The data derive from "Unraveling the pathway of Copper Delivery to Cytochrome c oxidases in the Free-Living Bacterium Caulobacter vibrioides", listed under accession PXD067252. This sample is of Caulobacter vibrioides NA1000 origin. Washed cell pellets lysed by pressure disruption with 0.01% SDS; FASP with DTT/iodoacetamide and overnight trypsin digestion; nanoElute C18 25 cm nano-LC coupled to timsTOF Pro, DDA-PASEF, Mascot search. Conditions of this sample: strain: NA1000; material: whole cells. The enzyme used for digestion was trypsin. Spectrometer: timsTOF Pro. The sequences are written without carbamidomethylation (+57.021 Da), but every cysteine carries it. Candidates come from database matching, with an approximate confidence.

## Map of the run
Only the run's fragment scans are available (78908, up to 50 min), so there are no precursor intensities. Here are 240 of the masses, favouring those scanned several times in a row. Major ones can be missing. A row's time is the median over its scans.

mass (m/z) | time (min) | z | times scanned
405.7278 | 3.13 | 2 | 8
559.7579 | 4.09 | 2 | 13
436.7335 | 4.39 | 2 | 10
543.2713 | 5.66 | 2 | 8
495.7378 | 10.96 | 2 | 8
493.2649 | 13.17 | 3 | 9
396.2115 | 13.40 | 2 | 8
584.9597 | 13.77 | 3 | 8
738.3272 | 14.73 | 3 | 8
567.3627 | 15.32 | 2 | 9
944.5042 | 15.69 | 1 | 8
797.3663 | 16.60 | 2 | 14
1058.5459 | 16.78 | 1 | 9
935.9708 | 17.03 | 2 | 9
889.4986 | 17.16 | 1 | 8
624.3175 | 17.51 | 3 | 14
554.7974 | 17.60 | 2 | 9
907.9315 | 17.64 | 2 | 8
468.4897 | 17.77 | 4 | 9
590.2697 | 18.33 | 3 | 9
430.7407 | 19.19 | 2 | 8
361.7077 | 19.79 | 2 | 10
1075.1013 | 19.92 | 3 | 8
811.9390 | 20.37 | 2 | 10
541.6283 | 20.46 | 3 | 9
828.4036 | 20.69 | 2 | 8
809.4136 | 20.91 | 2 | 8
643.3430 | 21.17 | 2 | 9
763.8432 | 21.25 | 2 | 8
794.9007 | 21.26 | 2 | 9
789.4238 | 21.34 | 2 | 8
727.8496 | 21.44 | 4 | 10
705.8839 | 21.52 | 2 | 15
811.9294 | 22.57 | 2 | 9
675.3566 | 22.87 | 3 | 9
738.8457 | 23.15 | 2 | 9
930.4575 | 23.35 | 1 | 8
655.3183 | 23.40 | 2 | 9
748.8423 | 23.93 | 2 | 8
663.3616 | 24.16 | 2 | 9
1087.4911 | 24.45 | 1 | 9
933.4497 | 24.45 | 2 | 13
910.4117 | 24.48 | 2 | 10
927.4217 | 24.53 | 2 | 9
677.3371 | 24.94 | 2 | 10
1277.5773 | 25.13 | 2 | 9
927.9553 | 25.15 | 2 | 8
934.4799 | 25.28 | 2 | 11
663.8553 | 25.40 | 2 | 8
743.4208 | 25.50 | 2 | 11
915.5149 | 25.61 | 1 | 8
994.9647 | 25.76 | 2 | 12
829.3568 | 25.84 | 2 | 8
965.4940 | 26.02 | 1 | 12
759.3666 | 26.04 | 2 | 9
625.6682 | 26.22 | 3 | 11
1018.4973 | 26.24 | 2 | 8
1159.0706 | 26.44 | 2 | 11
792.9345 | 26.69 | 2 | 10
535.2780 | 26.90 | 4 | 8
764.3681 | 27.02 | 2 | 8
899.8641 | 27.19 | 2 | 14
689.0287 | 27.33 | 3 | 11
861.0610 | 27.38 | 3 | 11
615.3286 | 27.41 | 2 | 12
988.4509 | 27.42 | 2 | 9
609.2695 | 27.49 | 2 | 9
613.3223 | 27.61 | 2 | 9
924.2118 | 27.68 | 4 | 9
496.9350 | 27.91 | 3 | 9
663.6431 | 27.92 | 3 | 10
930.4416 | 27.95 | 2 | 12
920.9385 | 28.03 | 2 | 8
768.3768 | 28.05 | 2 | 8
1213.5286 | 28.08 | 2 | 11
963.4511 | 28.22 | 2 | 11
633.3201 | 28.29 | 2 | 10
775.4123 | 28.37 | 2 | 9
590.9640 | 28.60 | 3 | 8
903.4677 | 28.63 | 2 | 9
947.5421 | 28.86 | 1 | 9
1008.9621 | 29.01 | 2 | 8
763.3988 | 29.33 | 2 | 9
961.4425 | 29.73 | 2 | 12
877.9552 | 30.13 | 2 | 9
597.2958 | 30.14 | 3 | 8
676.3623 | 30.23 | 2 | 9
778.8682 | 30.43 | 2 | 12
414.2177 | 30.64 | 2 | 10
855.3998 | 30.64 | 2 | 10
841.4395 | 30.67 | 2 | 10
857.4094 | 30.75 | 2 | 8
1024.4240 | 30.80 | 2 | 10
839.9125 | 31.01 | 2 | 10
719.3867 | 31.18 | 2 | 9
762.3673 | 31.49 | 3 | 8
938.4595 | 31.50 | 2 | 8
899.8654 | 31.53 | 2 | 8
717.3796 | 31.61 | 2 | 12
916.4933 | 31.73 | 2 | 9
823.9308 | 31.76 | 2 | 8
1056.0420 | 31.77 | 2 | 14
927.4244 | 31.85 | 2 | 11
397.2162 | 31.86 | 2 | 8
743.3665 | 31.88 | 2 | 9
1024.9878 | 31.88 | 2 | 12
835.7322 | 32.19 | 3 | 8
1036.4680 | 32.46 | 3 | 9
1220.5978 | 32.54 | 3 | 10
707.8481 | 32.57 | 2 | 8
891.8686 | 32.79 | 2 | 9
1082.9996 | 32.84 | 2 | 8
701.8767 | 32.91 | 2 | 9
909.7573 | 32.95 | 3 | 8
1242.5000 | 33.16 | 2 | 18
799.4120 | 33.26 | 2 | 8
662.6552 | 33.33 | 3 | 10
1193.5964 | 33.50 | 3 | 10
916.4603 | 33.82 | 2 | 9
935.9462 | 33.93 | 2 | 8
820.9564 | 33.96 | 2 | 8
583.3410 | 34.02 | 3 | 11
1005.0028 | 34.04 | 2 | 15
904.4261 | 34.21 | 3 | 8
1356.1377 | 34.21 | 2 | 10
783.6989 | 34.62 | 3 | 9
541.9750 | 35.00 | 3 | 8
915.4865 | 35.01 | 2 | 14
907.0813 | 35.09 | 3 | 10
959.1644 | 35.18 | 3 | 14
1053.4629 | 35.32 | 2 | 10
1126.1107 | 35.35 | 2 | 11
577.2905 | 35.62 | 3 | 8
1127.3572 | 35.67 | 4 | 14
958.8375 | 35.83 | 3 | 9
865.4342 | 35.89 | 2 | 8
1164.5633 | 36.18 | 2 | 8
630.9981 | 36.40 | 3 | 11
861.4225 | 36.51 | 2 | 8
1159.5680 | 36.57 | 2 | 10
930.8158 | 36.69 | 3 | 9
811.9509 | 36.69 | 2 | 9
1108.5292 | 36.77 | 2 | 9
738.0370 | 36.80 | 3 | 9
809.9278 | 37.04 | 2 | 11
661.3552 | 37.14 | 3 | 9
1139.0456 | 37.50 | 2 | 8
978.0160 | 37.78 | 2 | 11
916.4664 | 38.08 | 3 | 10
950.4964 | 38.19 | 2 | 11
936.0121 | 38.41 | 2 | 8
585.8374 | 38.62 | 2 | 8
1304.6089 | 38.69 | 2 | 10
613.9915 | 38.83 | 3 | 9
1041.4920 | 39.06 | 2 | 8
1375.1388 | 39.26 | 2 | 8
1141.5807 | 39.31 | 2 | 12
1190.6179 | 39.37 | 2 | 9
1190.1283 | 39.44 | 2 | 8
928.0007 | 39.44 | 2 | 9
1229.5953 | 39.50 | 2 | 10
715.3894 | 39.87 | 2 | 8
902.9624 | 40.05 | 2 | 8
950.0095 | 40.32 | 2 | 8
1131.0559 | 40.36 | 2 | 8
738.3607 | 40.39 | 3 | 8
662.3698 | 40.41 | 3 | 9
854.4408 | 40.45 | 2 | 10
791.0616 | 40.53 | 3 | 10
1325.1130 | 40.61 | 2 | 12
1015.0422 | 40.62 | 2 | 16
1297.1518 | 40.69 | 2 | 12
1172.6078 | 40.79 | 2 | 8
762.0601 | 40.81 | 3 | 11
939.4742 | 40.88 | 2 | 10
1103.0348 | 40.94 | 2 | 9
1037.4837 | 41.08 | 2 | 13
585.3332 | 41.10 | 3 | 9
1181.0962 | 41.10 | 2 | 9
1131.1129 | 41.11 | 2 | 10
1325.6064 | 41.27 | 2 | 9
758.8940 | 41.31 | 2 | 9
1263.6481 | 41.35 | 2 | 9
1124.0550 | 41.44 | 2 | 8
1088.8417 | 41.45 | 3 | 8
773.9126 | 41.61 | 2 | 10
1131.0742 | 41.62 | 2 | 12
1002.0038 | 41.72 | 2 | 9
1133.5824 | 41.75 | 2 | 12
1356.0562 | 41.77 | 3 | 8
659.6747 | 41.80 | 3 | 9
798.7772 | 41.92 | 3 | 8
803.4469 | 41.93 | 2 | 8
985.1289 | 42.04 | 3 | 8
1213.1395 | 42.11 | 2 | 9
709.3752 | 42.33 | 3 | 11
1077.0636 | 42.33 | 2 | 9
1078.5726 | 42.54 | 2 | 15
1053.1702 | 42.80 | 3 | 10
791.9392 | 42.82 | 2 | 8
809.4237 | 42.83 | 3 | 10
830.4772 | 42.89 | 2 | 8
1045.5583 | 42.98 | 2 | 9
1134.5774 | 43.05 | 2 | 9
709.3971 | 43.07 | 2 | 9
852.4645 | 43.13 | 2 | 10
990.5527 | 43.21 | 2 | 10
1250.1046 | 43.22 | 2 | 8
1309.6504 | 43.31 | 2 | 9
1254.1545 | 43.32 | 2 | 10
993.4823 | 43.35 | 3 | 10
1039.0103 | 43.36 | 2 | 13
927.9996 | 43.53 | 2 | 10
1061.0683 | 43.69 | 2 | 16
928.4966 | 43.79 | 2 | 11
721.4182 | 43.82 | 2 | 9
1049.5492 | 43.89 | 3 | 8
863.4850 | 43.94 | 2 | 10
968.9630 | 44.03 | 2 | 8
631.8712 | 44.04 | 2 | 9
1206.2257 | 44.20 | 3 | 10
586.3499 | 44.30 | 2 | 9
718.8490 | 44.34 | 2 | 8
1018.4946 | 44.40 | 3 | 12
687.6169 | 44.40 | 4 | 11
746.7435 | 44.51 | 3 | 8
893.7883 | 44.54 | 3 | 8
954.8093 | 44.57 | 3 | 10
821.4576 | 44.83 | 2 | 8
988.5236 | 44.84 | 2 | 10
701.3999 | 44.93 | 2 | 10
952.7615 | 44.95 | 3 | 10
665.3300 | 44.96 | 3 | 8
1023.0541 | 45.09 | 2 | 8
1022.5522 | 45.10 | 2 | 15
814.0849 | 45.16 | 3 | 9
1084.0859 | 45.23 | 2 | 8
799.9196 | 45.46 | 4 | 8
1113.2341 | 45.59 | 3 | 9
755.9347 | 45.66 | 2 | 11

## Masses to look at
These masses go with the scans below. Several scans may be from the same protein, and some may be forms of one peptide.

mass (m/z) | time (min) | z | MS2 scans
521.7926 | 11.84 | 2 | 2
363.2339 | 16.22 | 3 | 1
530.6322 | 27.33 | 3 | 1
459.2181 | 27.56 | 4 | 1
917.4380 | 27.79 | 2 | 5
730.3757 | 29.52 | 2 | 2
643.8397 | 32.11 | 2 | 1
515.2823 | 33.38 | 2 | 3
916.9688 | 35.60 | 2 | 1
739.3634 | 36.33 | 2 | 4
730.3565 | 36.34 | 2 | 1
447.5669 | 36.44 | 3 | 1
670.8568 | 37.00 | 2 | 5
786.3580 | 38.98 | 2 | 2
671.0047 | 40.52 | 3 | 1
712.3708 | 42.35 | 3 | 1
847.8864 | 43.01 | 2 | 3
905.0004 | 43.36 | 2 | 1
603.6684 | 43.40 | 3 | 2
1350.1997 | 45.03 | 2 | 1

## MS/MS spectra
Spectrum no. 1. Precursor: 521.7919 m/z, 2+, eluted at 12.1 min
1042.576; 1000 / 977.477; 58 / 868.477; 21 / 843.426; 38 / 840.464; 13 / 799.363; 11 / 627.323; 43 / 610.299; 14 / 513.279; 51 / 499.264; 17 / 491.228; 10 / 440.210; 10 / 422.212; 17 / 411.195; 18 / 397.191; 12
Annotated peaks:
411.195  b4-17
499.264  b5
513.279  prec-17^2+
610.299  b6-17
627.323  b6
840.464  a9
868.477  b9
1042.576  prec
Sequence: RAAEAQVAAR
ID confidence: good

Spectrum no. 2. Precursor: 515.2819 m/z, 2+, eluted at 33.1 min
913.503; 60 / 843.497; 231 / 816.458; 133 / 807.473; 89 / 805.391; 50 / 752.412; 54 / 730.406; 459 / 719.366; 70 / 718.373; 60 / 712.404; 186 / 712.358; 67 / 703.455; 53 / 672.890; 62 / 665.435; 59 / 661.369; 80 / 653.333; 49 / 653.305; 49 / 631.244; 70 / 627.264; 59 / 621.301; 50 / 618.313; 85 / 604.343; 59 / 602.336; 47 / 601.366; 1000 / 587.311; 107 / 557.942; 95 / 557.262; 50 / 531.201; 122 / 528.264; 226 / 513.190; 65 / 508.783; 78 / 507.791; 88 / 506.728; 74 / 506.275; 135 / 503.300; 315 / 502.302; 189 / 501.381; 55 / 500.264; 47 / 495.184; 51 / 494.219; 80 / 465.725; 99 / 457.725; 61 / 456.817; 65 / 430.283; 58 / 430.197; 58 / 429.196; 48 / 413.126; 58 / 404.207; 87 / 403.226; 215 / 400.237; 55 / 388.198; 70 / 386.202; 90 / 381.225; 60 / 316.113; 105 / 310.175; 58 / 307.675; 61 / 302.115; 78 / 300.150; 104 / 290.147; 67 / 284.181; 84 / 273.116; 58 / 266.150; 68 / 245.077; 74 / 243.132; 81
Annotated peaks:
243.132  int EL
273.116  y2-17
290.147  y2
300.150  b3
386.202  y3-17
403.226  y3
429.196  b4
502.302  y4
506.275  prec-18^2+
528.264  b5
601.366  y5
712.404  y6-18
730.406  y6
843.497  y7
Sequence: GELEVVIDR
ID confidence: firm

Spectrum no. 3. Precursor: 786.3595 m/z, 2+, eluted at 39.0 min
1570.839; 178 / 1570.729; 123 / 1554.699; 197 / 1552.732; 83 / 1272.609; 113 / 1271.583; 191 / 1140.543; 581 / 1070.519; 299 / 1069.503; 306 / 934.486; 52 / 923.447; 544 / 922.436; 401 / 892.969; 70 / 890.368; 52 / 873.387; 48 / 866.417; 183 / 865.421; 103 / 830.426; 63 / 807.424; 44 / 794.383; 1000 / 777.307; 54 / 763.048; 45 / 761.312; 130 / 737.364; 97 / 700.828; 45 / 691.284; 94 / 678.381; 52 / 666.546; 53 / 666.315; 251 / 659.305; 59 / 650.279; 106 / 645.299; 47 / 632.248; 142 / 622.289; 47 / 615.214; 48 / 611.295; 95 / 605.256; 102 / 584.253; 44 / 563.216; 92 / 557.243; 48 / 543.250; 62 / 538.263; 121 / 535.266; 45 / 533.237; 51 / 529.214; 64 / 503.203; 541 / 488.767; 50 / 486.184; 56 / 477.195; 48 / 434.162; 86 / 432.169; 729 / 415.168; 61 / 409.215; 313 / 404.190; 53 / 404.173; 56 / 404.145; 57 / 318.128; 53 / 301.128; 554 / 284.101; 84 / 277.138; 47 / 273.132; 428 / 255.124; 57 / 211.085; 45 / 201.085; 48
Annotated peaks:
273.132  a2
284.101  b2-17
301.128  b2
318.128  int WM
404.173  a3
409.215  y3
432.169  b3
486.184  b4-17
503.203  b4
535.266  y10^2+
538.263  y4
650.279  b5
666.315  y5
737.364  y6
761.312  b7-17
794.383  y7
865.421  y8
922.436  y9
1069.503  y10
1140.543  y11
1271.583  y12
Sequence: NWMAFGAGAQESFR
ID confidence: firm

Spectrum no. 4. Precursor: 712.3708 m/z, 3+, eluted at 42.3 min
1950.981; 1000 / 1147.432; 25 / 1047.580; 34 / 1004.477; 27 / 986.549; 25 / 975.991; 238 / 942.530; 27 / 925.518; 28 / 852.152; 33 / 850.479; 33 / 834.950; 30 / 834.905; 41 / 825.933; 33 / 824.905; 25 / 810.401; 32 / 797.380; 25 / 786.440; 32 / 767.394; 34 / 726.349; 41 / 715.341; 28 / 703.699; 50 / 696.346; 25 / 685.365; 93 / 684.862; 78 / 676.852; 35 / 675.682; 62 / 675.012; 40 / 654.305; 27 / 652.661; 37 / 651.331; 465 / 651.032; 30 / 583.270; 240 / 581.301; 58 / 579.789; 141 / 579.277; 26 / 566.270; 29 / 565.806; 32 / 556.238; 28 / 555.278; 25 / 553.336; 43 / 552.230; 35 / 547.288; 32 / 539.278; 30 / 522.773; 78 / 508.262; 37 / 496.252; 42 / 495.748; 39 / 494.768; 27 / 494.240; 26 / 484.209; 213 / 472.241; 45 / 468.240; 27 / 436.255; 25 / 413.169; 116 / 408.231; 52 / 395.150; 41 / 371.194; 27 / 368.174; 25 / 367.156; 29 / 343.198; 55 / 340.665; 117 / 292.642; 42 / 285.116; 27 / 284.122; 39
Annotated peaks: no assignments
Sequence: none found

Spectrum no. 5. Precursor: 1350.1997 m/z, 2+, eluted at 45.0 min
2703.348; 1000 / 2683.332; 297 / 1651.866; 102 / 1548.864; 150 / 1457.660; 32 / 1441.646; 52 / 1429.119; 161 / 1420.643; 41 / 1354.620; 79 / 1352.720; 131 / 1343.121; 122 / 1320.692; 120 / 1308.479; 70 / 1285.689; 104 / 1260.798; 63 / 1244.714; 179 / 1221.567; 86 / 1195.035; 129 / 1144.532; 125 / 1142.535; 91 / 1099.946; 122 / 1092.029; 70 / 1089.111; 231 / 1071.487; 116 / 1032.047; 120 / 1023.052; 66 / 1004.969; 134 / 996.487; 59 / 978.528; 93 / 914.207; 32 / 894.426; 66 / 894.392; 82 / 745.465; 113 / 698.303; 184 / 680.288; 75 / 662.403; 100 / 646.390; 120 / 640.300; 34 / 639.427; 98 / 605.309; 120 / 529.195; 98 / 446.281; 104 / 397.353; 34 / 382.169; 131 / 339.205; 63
Annotated peaks:
446.281  y4
646.390  y6
680.288  b7-18
698.303  b7
745.465  y7
894.426  b9-18
1142.535  b11
1244.714  y12
1285.689  y25^2+
Sequence: EGPEGDLTLTENAQPALM(ox)AVSLAVTR
ID confidence: tentative

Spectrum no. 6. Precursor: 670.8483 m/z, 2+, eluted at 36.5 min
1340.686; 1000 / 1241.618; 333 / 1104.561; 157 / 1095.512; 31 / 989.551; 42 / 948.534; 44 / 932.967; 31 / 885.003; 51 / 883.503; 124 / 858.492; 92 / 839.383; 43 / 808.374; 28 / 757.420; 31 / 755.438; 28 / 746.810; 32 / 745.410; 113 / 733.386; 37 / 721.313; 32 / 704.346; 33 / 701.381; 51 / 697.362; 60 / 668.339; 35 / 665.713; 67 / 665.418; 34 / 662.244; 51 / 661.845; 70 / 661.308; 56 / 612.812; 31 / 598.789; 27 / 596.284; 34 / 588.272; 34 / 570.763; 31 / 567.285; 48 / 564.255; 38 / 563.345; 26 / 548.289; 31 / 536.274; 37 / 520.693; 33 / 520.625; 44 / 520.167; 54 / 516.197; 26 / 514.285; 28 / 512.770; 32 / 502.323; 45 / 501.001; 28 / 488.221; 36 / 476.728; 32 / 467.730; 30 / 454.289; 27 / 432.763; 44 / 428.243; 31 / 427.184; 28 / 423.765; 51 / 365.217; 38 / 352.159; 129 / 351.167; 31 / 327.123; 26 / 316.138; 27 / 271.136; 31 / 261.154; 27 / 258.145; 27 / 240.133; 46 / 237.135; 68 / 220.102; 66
Annotated peaks:
237.135  b2
258.145  y2-18
352.159  b3
467.730  b8-18^2+
476.728  b8^2+
488.221  int DMIQ
502.323  y4
596.284  b5
661.845  prec-18^2+
745.410  y6
858.492  y7
1104.561  y9
1241.618  y10
1340.686  prec
Sequence: VHDMIQDLIEK
ID confidence: firm

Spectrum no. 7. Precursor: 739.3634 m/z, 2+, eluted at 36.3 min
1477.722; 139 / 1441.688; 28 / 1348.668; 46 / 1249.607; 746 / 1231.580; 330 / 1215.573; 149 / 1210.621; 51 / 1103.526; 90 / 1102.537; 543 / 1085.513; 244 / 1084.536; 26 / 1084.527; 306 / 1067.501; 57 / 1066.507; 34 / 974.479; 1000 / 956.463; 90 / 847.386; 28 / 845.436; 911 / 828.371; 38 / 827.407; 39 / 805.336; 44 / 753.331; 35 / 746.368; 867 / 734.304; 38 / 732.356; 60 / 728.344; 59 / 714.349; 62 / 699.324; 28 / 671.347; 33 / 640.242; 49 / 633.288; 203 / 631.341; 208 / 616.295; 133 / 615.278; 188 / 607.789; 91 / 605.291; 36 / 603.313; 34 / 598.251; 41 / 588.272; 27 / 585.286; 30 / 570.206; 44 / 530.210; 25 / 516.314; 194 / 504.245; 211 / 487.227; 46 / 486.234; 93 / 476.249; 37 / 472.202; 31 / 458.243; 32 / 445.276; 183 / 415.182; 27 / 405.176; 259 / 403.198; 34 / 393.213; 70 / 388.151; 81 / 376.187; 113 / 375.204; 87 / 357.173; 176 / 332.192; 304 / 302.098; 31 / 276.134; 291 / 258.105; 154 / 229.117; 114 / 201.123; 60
Annotated peaks:
201.123  a2
229.117  b2
276.134  int FQ
302.098  int DDA
332.192  y3
375.204  int VFQ
376.187  b3
405.176  int FQE
415.182  int DDAL
445.276  y4
472.202  int QEVD
476.249  a4
486.234  b4-18
504.245  b4
516.314  y5
605.291  a5
615.278  b5-18
616.295  y11-18^2+
631.341  y6
633.288  b5
714.349  b6-18
732.356  b6
746.368  y7
845.436  y8
847.386  b7
956.463  y9-18
974.479  y9
1084.527  y10-18
1085.513  y10-17
1102.537  y10
1249.607  y11
1348.668  y12
1477.722  prec
Sequence: EVFQEVDDALGQK
ID confidence: firm

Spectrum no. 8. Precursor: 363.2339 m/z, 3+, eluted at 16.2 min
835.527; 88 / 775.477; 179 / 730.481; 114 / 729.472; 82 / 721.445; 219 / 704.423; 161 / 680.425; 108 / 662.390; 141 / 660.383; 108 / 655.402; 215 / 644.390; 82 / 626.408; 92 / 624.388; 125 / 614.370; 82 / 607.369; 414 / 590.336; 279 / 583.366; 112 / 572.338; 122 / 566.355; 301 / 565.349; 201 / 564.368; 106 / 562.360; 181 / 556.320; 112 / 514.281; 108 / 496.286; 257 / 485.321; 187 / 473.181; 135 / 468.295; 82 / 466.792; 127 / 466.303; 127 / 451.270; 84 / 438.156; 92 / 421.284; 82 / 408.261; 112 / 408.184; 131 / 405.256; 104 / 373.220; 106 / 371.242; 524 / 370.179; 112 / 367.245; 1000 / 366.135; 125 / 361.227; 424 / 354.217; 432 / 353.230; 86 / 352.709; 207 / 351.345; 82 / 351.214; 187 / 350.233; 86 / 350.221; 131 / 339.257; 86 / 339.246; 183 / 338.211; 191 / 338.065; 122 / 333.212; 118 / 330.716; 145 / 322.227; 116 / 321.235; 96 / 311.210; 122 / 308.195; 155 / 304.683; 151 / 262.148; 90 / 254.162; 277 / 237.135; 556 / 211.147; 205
Annotated peaks:
237.135  b2-17
254.162  b2
308.195  int PLP
339.246  a3
350.221  b3-17
351.214  int PPR
352.709  y6-17^2+
353.230  y3-18
354.217  y3-17
361.227  y6^2+
367.245  b3
371.242  y3
466.303  y8^2+
607.369  y5-17
624.388  y5
704.423  y6-17
721.445  y6
Sequence: RPLPPRPVR
ID confidence: firm

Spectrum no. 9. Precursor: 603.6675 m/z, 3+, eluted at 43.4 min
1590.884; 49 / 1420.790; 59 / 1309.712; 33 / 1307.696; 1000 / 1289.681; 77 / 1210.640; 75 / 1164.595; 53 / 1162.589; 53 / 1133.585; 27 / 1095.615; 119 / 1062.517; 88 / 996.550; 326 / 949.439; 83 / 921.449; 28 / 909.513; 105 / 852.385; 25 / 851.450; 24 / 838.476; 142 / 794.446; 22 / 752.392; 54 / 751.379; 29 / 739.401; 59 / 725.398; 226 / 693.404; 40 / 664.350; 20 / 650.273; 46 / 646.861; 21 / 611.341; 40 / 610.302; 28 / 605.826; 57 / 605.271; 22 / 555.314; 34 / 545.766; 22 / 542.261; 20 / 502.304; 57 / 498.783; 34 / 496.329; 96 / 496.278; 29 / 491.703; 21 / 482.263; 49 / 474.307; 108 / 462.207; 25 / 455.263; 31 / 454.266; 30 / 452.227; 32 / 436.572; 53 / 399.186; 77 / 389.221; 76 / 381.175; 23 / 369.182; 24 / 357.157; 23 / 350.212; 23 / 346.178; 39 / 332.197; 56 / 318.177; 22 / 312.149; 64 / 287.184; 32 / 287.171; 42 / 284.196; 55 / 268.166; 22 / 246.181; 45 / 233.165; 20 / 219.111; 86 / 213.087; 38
Annotated peaks:
213.087  int PD
219.111  b2
246.181  y2
268.166  int GLP
284.196  int LGL
332.197  b3
389.221  b4
399.186  int PDVS
455.263  y8^2+
474.307  a5
496.329  y4
498.783  y9^2+
502.304  b5
605.826  y11^2+
611.341  y5
725.398  y6
739.401  y14^2+
838.476  y7
909.513  y8
996.550  y9
1095.615  y10
1210.640  y11
1289.681  y12-18
1307.696  y12
1420.790  y13
1590.884  y15
Sequence: AFLGLPDVSALNDHLVK
ID confidence: firm

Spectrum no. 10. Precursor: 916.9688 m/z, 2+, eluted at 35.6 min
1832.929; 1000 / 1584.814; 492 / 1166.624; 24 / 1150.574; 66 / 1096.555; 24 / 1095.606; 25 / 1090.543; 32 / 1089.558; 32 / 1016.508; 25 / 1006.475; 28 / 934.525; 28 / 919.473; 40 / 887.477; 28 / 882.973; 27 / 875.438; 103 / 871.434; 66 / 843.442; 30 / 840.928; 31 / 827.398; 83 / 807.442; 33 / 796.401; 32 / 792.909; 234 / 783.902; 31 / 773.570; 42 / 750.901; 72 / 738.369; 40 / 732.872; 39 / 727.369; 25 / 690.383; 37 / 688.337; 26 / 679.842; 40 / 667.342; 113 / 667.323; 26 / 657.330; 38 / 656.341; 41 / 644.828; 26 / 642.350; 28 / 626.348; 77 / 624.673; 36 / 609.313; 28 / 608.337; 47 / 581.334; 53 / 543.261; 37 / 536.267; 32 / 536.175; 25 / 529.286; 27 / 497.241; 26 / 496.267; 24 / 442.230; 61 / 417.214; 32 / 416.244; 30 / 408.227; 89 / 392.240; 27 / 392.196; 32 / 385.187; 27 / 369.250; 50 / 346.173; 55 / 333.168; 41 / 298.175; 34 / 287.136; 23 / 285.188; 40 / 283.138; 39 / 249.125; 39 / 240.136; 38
Annotated peaks:
249.125  b2
287.136  int SQA
298.175  int PLS
346.173  b3
536.267  y10-17^2+
656.341  b6-18
657.330  b6-17
667.342  y5
727.369  b7-18
738.369  y6
783.902  y15-18^2+
792.909  y15^2+
875.438  y7
887.477  b9
1584.814  y15
1832.929  prec
Sequence: TFPLSQAAAAHAYIESR
ID confidence: good

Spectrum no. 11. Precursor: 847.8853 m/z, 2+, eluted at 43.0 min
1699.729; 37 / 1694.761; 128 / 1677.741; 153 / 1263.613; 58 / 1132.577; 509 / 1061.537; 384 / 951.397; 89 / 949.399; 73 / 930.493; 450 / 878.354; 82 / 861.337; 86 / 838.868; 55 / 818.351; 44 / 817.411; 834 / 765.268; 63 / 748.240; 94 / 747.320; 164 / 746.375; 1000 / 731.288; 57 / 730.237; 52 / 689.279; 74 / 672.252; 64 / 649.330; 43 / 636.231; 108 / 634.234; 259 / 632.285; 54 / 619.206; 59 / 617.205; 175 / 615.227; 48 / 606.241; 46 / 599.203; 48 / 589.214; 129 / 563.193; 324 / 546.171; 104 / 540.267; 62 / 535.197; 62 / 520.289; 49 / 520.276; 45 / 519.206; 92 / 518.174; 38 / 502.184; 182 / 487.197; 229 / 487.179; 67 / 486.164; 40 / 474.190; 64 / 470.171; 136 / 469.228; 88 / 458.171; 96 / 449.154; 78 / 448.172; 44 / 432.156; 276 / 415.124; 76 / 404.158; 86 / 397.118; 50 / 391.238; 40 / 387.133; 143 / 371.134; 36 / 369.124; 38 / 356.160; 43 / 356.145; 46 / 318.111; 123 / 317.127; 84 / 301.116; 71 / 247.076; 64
Annotated peaks:
247.076  b2
301.116  int DAN
317.127  int ANM
318.111  b3
356.145  int PEE
391.238  y3
404.158  a4
415.124  b4-17
432.156  b4
469.228  int PEEL
520.276  y4
535.197  a5
546.171  b5-17
563.193  b5
606.241  a6
617.205  b6-17
632.285  y5-17
634.234  b6
649.330  y5
746.375  y6
748.240  b7-17
765.268  b7
817.411  y7
838.868  prec-18^2+
861.337  b8-17
878.354  b8
930.493  y8
949.399  b9
1061.537  y9
1132.577  y10
1263.613  y11
1694.761  prec
Sequence: MDANMAMLAPEELMK
ID confidence: firm

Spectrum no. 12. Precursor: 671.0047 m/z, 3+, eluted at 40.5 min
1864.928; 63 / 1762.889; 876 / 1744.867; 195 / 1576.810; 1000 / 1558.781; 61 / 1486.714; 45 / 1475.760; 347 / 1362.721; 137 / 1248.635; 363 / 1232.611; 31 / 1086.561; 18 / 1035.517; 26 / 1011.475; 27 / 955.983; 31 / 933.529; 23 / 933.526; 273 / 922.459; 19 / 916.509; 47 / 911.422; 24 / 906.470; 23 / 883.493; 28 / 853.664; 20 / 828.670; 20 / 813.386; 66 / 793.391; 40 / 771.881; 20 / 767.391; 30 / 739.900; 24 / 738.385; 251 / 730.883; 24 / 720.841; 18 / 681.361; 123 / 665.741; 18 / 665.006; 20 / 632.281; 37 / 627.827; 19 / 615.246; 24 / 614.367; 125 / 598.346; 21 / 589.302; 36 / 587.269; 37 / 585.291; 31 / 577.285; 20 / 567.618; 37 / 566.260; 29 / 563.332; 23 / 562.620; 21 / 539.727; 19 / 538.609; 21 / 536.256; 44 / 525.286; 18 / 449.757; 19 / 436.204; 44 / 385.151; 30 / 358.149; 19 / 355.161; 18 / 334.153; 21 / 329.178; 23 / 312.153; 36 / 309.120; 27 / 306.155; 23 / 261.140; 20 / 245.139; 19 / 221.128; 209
Annotated peaks:
221.128  a2
334.153  int FW
536.256  b4
589.302  y10^2+
614.367  y6
632.281  b5-18
665.006  prec-18^3+
681.361  y12^2+
738.385  y13^2+
916.509  y8-17
933.526  y8
1248.635  y11
1475.760  y13
1576.810  y14
1744.867  y15-18
1762.889  y15
Sequence: TFWTNLAEDYRPAALSR
ID confidence: firm

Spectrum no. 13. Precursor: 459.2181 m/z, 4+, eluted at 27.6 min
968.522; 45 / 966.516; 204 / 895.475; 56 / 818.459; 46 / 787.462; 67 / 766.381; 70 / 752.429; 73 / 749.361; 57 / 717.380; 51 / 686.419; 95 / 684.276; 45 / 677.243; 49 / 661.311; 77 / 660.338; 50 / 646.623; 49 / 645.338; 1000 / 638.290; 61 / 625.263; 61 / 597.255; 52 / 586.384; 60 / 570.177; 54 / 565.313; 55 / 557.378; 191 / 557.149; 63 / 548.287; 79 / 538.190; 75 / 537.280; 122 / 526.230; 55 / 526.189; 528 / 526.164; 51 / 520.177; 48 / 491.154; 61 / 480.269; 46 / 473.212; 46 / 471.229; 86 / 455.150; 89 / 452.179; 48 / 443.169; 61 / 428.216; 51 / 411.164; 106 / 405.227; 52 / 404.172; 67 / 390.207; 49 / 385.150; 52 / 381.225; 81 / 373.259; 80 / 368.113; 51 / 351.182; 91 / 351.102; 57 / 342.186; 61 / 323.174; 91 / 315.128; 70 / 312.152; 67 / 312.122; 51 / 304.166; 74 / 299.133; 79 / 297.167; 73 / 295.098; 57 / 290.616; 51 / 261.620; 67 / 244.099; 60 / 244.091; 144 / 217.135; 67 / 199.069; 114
Annotated peaks:
244.091  int GGE
304.166  y2
315.128  int GGEA
323.174  y5^2+
342.186  int PML
411.164  b4
455.150  int SHDD
471.229  int PMLE
473.212  b14^3+
526.189  b5
548.287  y4
625.263  b6
645.338  y5
895.475  y7
966.516  y8
Sequence: ASHDDVGGEALHPMLER
ID confidence: firm

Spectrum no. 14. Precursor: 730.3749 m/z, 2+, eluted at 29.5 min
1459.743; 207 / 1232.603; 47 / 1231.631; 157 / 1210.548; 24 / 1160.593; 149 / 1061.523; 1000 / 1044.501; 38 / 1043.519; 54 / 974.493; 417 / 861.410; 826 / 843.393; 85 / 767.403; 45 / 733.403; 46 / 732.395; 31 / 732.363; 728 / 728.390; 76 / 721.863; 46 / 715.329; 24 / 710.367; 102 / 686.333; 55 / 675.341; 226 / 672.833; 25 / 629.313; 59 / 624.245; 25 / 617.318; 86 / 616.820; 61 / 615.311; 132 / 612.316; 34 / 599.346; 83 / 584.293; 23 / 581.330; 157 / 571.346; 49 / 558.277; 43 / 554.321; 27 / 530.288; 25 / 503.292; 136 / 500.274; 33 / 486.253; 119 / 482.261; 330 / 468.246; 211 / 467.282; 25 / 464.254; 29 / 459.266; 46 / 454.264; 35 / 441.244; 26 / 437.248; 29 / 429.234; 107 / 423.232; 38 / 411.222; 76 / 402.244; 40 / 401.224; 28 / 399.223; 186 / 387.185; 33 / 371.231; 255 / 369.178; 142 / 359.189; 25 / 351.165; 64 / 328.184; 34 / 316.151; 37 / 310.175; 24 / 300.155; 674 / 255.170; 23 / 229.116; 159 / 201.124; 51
Annotated peaks:
201.124  a2
229.116  b2
300.155  b3
371.231  a4
387.185  int EAVS
399.223  b4
402.244  y3
429.234  int VSIE
468.246  b5-18
486.253  b5
503.292  y4
571.346  a6
581.330  b6-18
599.346  b6
675.341  y6
710.367  b7-18
715.329  y7-17
721.863  prec-17^2+
728.390  b7
732.363  y7
767.403  b8-18
843.393  y8-18
861.410  y8
974.493  y9
1043.519  y10-18
1044.501  y10-17
1061.523  y10
1160.593  y11
1231.631  y12
1459.743  prec
Sequence: VEAVSIEGGDTLNR
ID confidence: firm

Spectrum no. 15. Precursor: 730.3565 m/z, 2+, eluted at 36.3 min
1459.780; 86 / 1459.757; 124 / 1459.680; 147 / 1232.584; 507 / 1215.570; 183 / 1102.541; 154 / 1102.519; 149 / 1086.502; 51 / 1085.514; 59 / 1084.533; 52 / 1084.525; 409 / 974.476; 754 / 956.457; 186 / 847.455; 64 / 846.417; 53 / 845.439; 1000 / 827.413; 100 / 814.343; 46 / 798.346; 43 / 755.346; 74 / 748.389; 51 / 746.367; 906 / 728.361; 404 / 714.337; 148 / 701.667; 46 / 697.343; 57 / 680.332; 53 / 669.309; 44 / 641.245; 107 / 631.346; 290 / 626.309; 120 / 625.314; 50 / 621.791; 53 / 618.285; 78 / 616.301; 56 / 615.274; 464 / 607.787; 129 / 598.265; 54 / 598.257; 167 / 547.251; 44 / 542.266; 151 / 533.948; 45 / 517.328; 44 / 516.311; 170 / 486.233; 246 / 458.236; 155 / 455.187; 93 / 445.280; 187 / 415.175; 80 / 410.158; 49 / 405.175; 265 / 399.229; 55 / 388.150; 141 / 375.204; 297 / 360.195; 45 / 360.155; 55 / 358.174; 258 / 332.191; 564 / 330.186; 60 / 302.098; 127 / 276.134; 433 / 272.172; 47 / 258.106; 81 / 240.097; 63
Relative to scan 7, this peptide measures about 18.01 Da lighter. Shared peaks include that scan's y3, y4, y5, y6, y7, y8, y9 and y10. Shifted by that mass: that scan's b3 to 358.174, b4 to 486.233, b5 to 615.274, b6 to 714.337.
Annotated peaks:
240.097  int QE-18
258.106  int QE
276.134  int FQ
302.098  int DDA
330.186  a3
332.191  y3
358.174  b3
375.204  int VFQ
405.175  int FQE
445.280  y4
458.236  a4
486.233  b4
516.311  y5
598.257  b5-17
615.274  b5
616.301  y11-18^2+
625.314  y11^2+
631.346  y6
714.337  b6
728.361  y7-18
746.367  y7
827.413  y8-18
845.439  y8
956.457  y9-18
974.476  y9
1084.525  y10-18
1085.514  y10-17
1102.541  y10
1232.584  y11-17
Sequence: (pyro)-EVFQEVDDALGQK
ID confidence: fair

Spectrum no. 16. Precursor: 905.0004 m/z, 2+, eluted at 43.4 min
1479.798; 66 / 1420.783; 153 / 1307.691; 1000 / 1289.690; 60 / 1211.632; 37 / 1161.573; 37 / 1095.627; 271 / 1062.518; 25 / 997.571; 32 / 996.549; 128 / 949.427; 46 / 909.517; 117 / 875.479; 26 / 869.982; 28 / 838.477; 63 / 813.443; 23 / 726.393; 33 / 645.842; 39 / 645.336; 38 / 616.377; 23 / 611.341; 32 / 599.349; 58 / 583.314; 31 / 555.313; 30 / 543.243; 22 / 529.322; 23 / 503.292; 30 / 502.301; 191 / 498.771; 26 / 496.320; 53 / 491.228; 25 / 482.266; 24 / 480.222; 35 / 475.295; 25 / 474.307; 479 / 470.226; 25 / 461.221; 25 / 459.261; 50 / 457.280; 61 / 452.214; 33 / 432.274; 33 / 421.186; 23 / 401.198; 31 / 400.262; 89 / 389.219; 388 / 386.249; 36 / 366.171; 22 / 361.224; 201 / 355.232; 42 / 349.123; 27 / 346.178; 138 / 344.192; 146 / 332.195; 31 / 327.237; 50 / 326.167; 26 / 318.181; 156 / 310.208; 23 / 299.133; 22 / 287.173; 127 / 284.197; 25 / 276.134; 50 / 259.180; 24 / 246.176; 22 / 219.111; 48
Same neutral mass as scan 9, at another charge and at about the same time. The peaks in common include that scan's y5, y7, y8, y9, y9^2+, y10, y12 and y13.
Annotated peaks:
219.111  b2
246.176  y2
284.197  int LGL
318.181  int FLG
326.167  int LPD
332.195  b3
361.224  a4
389.219  b4
474.307  a5
496.320  y4
498.771  y9^2+
502.301  b5
599.349  b6
611.341  y5
645.336  y12-18^2+
645.842  y12-17^2+
813.443  b8
838.477  y7
909.517  y8
996.549  y9
1095.627  y10
1289.690  y12-18
1307.691  y12
1420.783  y13
Sequence: AFLGLPDVSALNDHLVK
ID confidence: firm

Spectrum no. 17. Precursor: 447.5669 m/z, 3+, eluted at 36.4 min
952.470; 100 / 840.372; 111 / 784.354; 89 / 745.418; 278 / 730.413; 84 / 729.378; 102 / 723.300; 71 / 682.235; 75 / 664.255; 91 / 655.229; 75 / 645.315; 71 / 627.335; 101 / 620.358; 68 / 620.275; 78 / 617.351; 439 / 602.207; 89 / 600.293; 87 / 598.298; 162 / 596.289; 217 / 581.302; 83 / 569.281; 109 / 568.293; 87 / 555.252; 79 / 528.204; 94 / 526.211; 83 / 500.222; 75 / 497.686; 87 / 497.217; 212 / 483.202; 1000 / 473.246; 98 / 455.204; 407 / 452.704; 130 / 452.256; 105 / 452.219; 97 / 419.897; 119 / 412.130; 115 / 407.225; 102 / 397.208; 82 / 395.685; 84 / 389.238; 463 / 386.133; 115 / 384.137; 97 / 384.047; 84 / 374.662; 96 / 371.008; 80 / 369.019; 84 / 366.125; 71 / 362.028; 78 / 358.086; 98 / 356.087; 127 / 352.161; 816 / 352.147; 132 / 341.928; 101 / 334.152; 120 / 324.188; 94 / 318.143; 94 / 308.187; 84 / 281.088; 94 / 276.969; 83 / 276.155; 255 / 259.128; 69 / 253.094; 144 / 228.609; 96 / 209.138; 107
Same neutral mass as scan 6, at another charge and at about the same time. Recurring here: that scan's b3, b5 and y6.
Annotated peaks:
209.138  a2
253.094  int HD
259.128  y2-17
276.155  y2
334.152  b3-18
352.161  b3
389.238  y3
455.204  a4
483.202  b4
497.217  int HDMI
568.293  a5
596.289  b5
617.351  y5
745.418  y6
952.470  b8
Sequence: VHDMIQDLIEK
ID confidence: firm

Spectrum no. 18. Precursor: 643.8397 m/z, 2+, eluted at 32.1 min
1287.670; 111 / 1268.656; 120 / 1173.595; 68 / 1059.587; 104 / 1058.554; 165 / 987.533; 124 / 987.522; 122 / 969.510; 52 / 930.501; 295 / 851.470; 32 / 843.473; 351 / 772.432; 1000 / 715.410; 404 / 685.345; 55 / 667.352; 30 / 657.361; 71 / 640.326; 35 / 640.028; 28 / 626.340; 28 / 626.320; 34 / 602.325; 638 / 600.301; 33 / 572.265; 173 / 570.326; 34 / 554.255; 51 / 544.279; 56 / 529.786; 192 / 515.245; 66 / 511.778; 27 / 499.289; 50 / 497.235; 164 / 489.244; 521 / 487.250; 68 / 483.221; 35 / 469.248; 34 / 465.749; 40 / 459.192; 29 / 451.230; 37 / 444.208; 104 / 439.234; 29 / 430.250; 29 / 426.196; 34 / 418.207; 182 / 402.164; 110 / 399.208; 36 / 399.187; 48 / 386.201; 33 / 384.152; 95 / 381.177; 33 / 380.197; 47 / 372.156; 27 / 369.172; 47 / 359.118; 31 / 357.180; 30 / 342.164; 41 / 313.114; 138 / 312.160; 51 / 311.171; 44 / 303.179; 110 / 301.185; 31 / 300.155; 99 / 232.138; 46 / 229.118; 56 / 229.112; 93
Annotated peaks:
229.118  b2
232.138  y2
300.155  b3
303.179  y3
357.180  b4
418.207  y4
426.196  b5-18
444.208  b5
465.749  y10^2+
487.250  a6
489.244  y5
497.235  b6-18
515.245  b6
529.786  y12^2+
554.255  b7-18
572.265  b7
602.325  y6
657.361  a8
667.352  b8-18
685.345  b8
715.410  y7
772.432  y8
843.473  y9
851.470  b10-18
930.501  y10
969.510  y11-18
987.522  y11
1058.554  y12
1173.595  y13
Sequence: LDAGSAGLIADAGR
ID confidence: firm

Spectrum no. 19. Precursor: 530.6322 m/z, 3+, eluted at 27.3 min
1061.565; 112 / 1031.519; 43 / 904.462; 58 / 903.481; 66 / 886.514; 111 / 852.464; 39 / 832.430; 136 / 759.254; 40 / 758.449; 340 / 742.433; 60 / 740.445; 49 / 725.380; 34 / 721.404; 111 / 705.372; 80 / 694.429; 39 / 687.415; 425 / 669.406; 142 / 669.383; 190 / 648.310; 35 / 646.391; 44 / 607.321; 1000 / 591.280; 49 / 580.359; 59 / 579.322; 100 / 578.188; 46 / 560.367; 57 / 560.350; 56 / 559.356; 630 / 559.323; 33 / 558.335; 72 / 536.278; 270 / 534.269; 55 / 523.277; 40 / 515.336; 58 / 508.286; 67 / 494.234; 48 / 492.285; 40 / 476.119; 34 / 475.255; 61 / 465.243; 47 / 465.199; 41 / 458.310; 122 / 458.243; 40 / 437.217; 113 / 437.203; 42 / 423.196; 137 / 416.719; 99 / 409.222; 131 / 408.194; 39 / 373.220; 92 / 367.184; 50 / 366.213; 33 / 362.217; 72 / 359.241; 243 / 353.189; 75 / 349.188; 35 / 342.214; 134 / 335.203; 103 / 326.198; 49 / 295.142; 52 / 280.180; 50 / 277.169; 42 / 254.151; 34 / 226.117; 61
Annotated peaks:
226.117  int PQ
280.180  y5^2+
335.203  y6-18^2+
342.214  y3-17
359.241  y3
409.222  a4
416.719  b8^2+
423.196  int DHVA
437.217  b4
458.310  y4
465.243  int IDHV
492.285  y9^2+
508.286  a5
536.278  b5
559.356  y5
579.322  a6
607.321  b6
669.406  y6-18
687.415  y6
740.445  y7-18
758.449  y7
832.430  b8
886.514  y8
903.481  b9
1031.519  b10
Sequence: AIDHVAPQAQTVALR
ID confidence: firm

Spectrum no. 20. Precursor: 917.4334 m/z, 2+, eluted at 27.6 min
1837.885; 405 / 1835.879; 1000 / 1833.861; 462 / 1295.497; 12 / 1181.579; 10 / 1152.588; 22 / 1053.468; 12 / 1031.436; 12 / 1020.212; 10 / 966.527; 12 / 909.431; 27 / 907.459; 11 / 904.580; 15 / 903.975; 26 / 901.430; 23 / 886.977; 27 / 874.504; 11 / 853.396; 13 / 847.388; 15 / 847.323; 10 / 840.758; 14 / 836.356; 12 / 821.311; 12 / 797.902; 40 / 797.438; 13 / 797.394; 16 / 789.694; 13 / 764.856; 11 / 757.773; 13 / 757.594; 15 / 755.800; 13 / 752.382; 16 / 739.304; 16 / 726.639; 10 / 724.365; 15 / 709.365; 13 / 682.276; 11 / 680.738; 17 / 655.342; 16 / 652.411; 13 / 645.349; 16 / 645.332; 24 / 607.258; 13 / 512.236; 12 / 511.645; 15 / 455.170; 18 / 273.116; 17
Annotated peaks:
607.258  b6-18
645.332  y5
682.276  b7
739.304  b8
966.527  y8
1152.588  y10
1833.861  prec
Sequence: ASHDDVGGEALHPMLER
ID confidence: good

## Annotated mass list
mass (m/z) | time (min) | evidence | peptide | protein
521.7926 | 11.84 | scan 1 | RAAEAQVAAR | histidine kinase (A0A0H3C7D7)
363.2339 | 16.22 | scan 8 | RPLPPRPVR | Uncharacterized protein (A0A0H3C8X9)
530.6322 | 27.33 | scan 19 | AIDHVAPQAQTVALR | Uncharacterized protein (A0A0H3C8X9)
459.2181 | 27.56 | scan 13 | ASHDDVGGEALHPMLER | MarR-family transcriptional regulator (A0A0H3CE90)
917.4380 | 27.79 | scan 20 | ASHDDVGGEALHPMLER | MarR-family transcriptional regulator (A0A0H3CE90)
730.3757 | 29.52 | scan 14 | VEAVSIEGGDTLNR | Quinone oxidoreductase (A0A0H3C737)
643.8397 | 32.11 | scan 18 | LDAGSAGLIADAGR | histidine kinase (A0A0H3C7D7)
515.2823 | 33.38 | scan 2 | GELEVVIDR | Quinone oxidoreductase (A0A0H3C737)
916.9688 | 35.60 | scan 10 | TFPLSQAAAAHAYIESR | Quinone oxidoreductase (A0A0H3C737)
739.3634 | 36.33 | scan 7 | EVFQEVDDALGQK | Malonyl CoA-acyl carrier protein transacylase (A0A0H3C853)
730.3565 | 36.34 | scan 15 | (pyro)-EVFQEVDDALGQK (uncertain) | Malonyl CoA-acyl carrier protein transacylase (A0A0H3C853), if the peptide is right
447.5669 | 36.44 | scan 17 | VHDMIQDLIEK | Quinone oxidoreductase (A0A0H3C737)
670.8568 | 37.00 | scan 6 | VHDMIQDLIEK | Quinone oxidoreductase (A0A0H3C737)
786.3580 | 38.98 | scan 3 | NWMAFGAGAQESFR | Uncharacterized protein (A0A0H3CDE0)
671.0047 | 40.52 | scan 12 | TFWTNLAEDYRPAALSR | histidine kinase (A0A0H3C7D7)
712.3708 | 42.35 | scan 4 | not assigned | -
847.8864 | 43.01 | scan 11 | MDANMAMLAPEELMK | Uncharacterized protein (A0A0H3CDE0)
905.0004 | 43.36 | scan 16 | AFLGLPDVSALNDHLVK | Uncharacterized protein (A0A0H3CDE0)
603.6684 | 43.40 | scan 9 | AFLGLPDVSALNDHLVK | Uncharacterized protein (A0A0H3CDE0)
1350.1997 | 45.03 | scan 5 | EGPEGDLTLTENAQPALM(ox)AVSLAVTR (uncertain) | Malonyl CoA-acyl carrier protein transacylase (A0A0H3C853), if the peptide is right

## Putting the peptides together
- Scans 1, 12 and 18: 3 peptides of histidine kinase (CCNA_01777, A0A0H3C7D7). These scans cover residues 7-23, 195-204 and 229-242 of its 560 residues.
- Scans 2, 6, 10, 14 and 17: 4 peptides of Quinone oxidoreductase (CCNA_01640, A0A0H3C737). These scans cover residues 34-47, 271-281 and 285-310 of its 320 residues.
- Scans 3, 9, 11 and 16: 3 peptides of Uncharacterized protein (CCNA_03873, A0A0H3CDE0). These scans cover residues 16-32 and 38-66 of its 85 residues.
- Scans 8 and 19: 2 peptides of Uncharacterized protein (CCNA_02091, A0A0H3C8X9). These scans cover residues 110-124 and 173-181 of its 306 residues.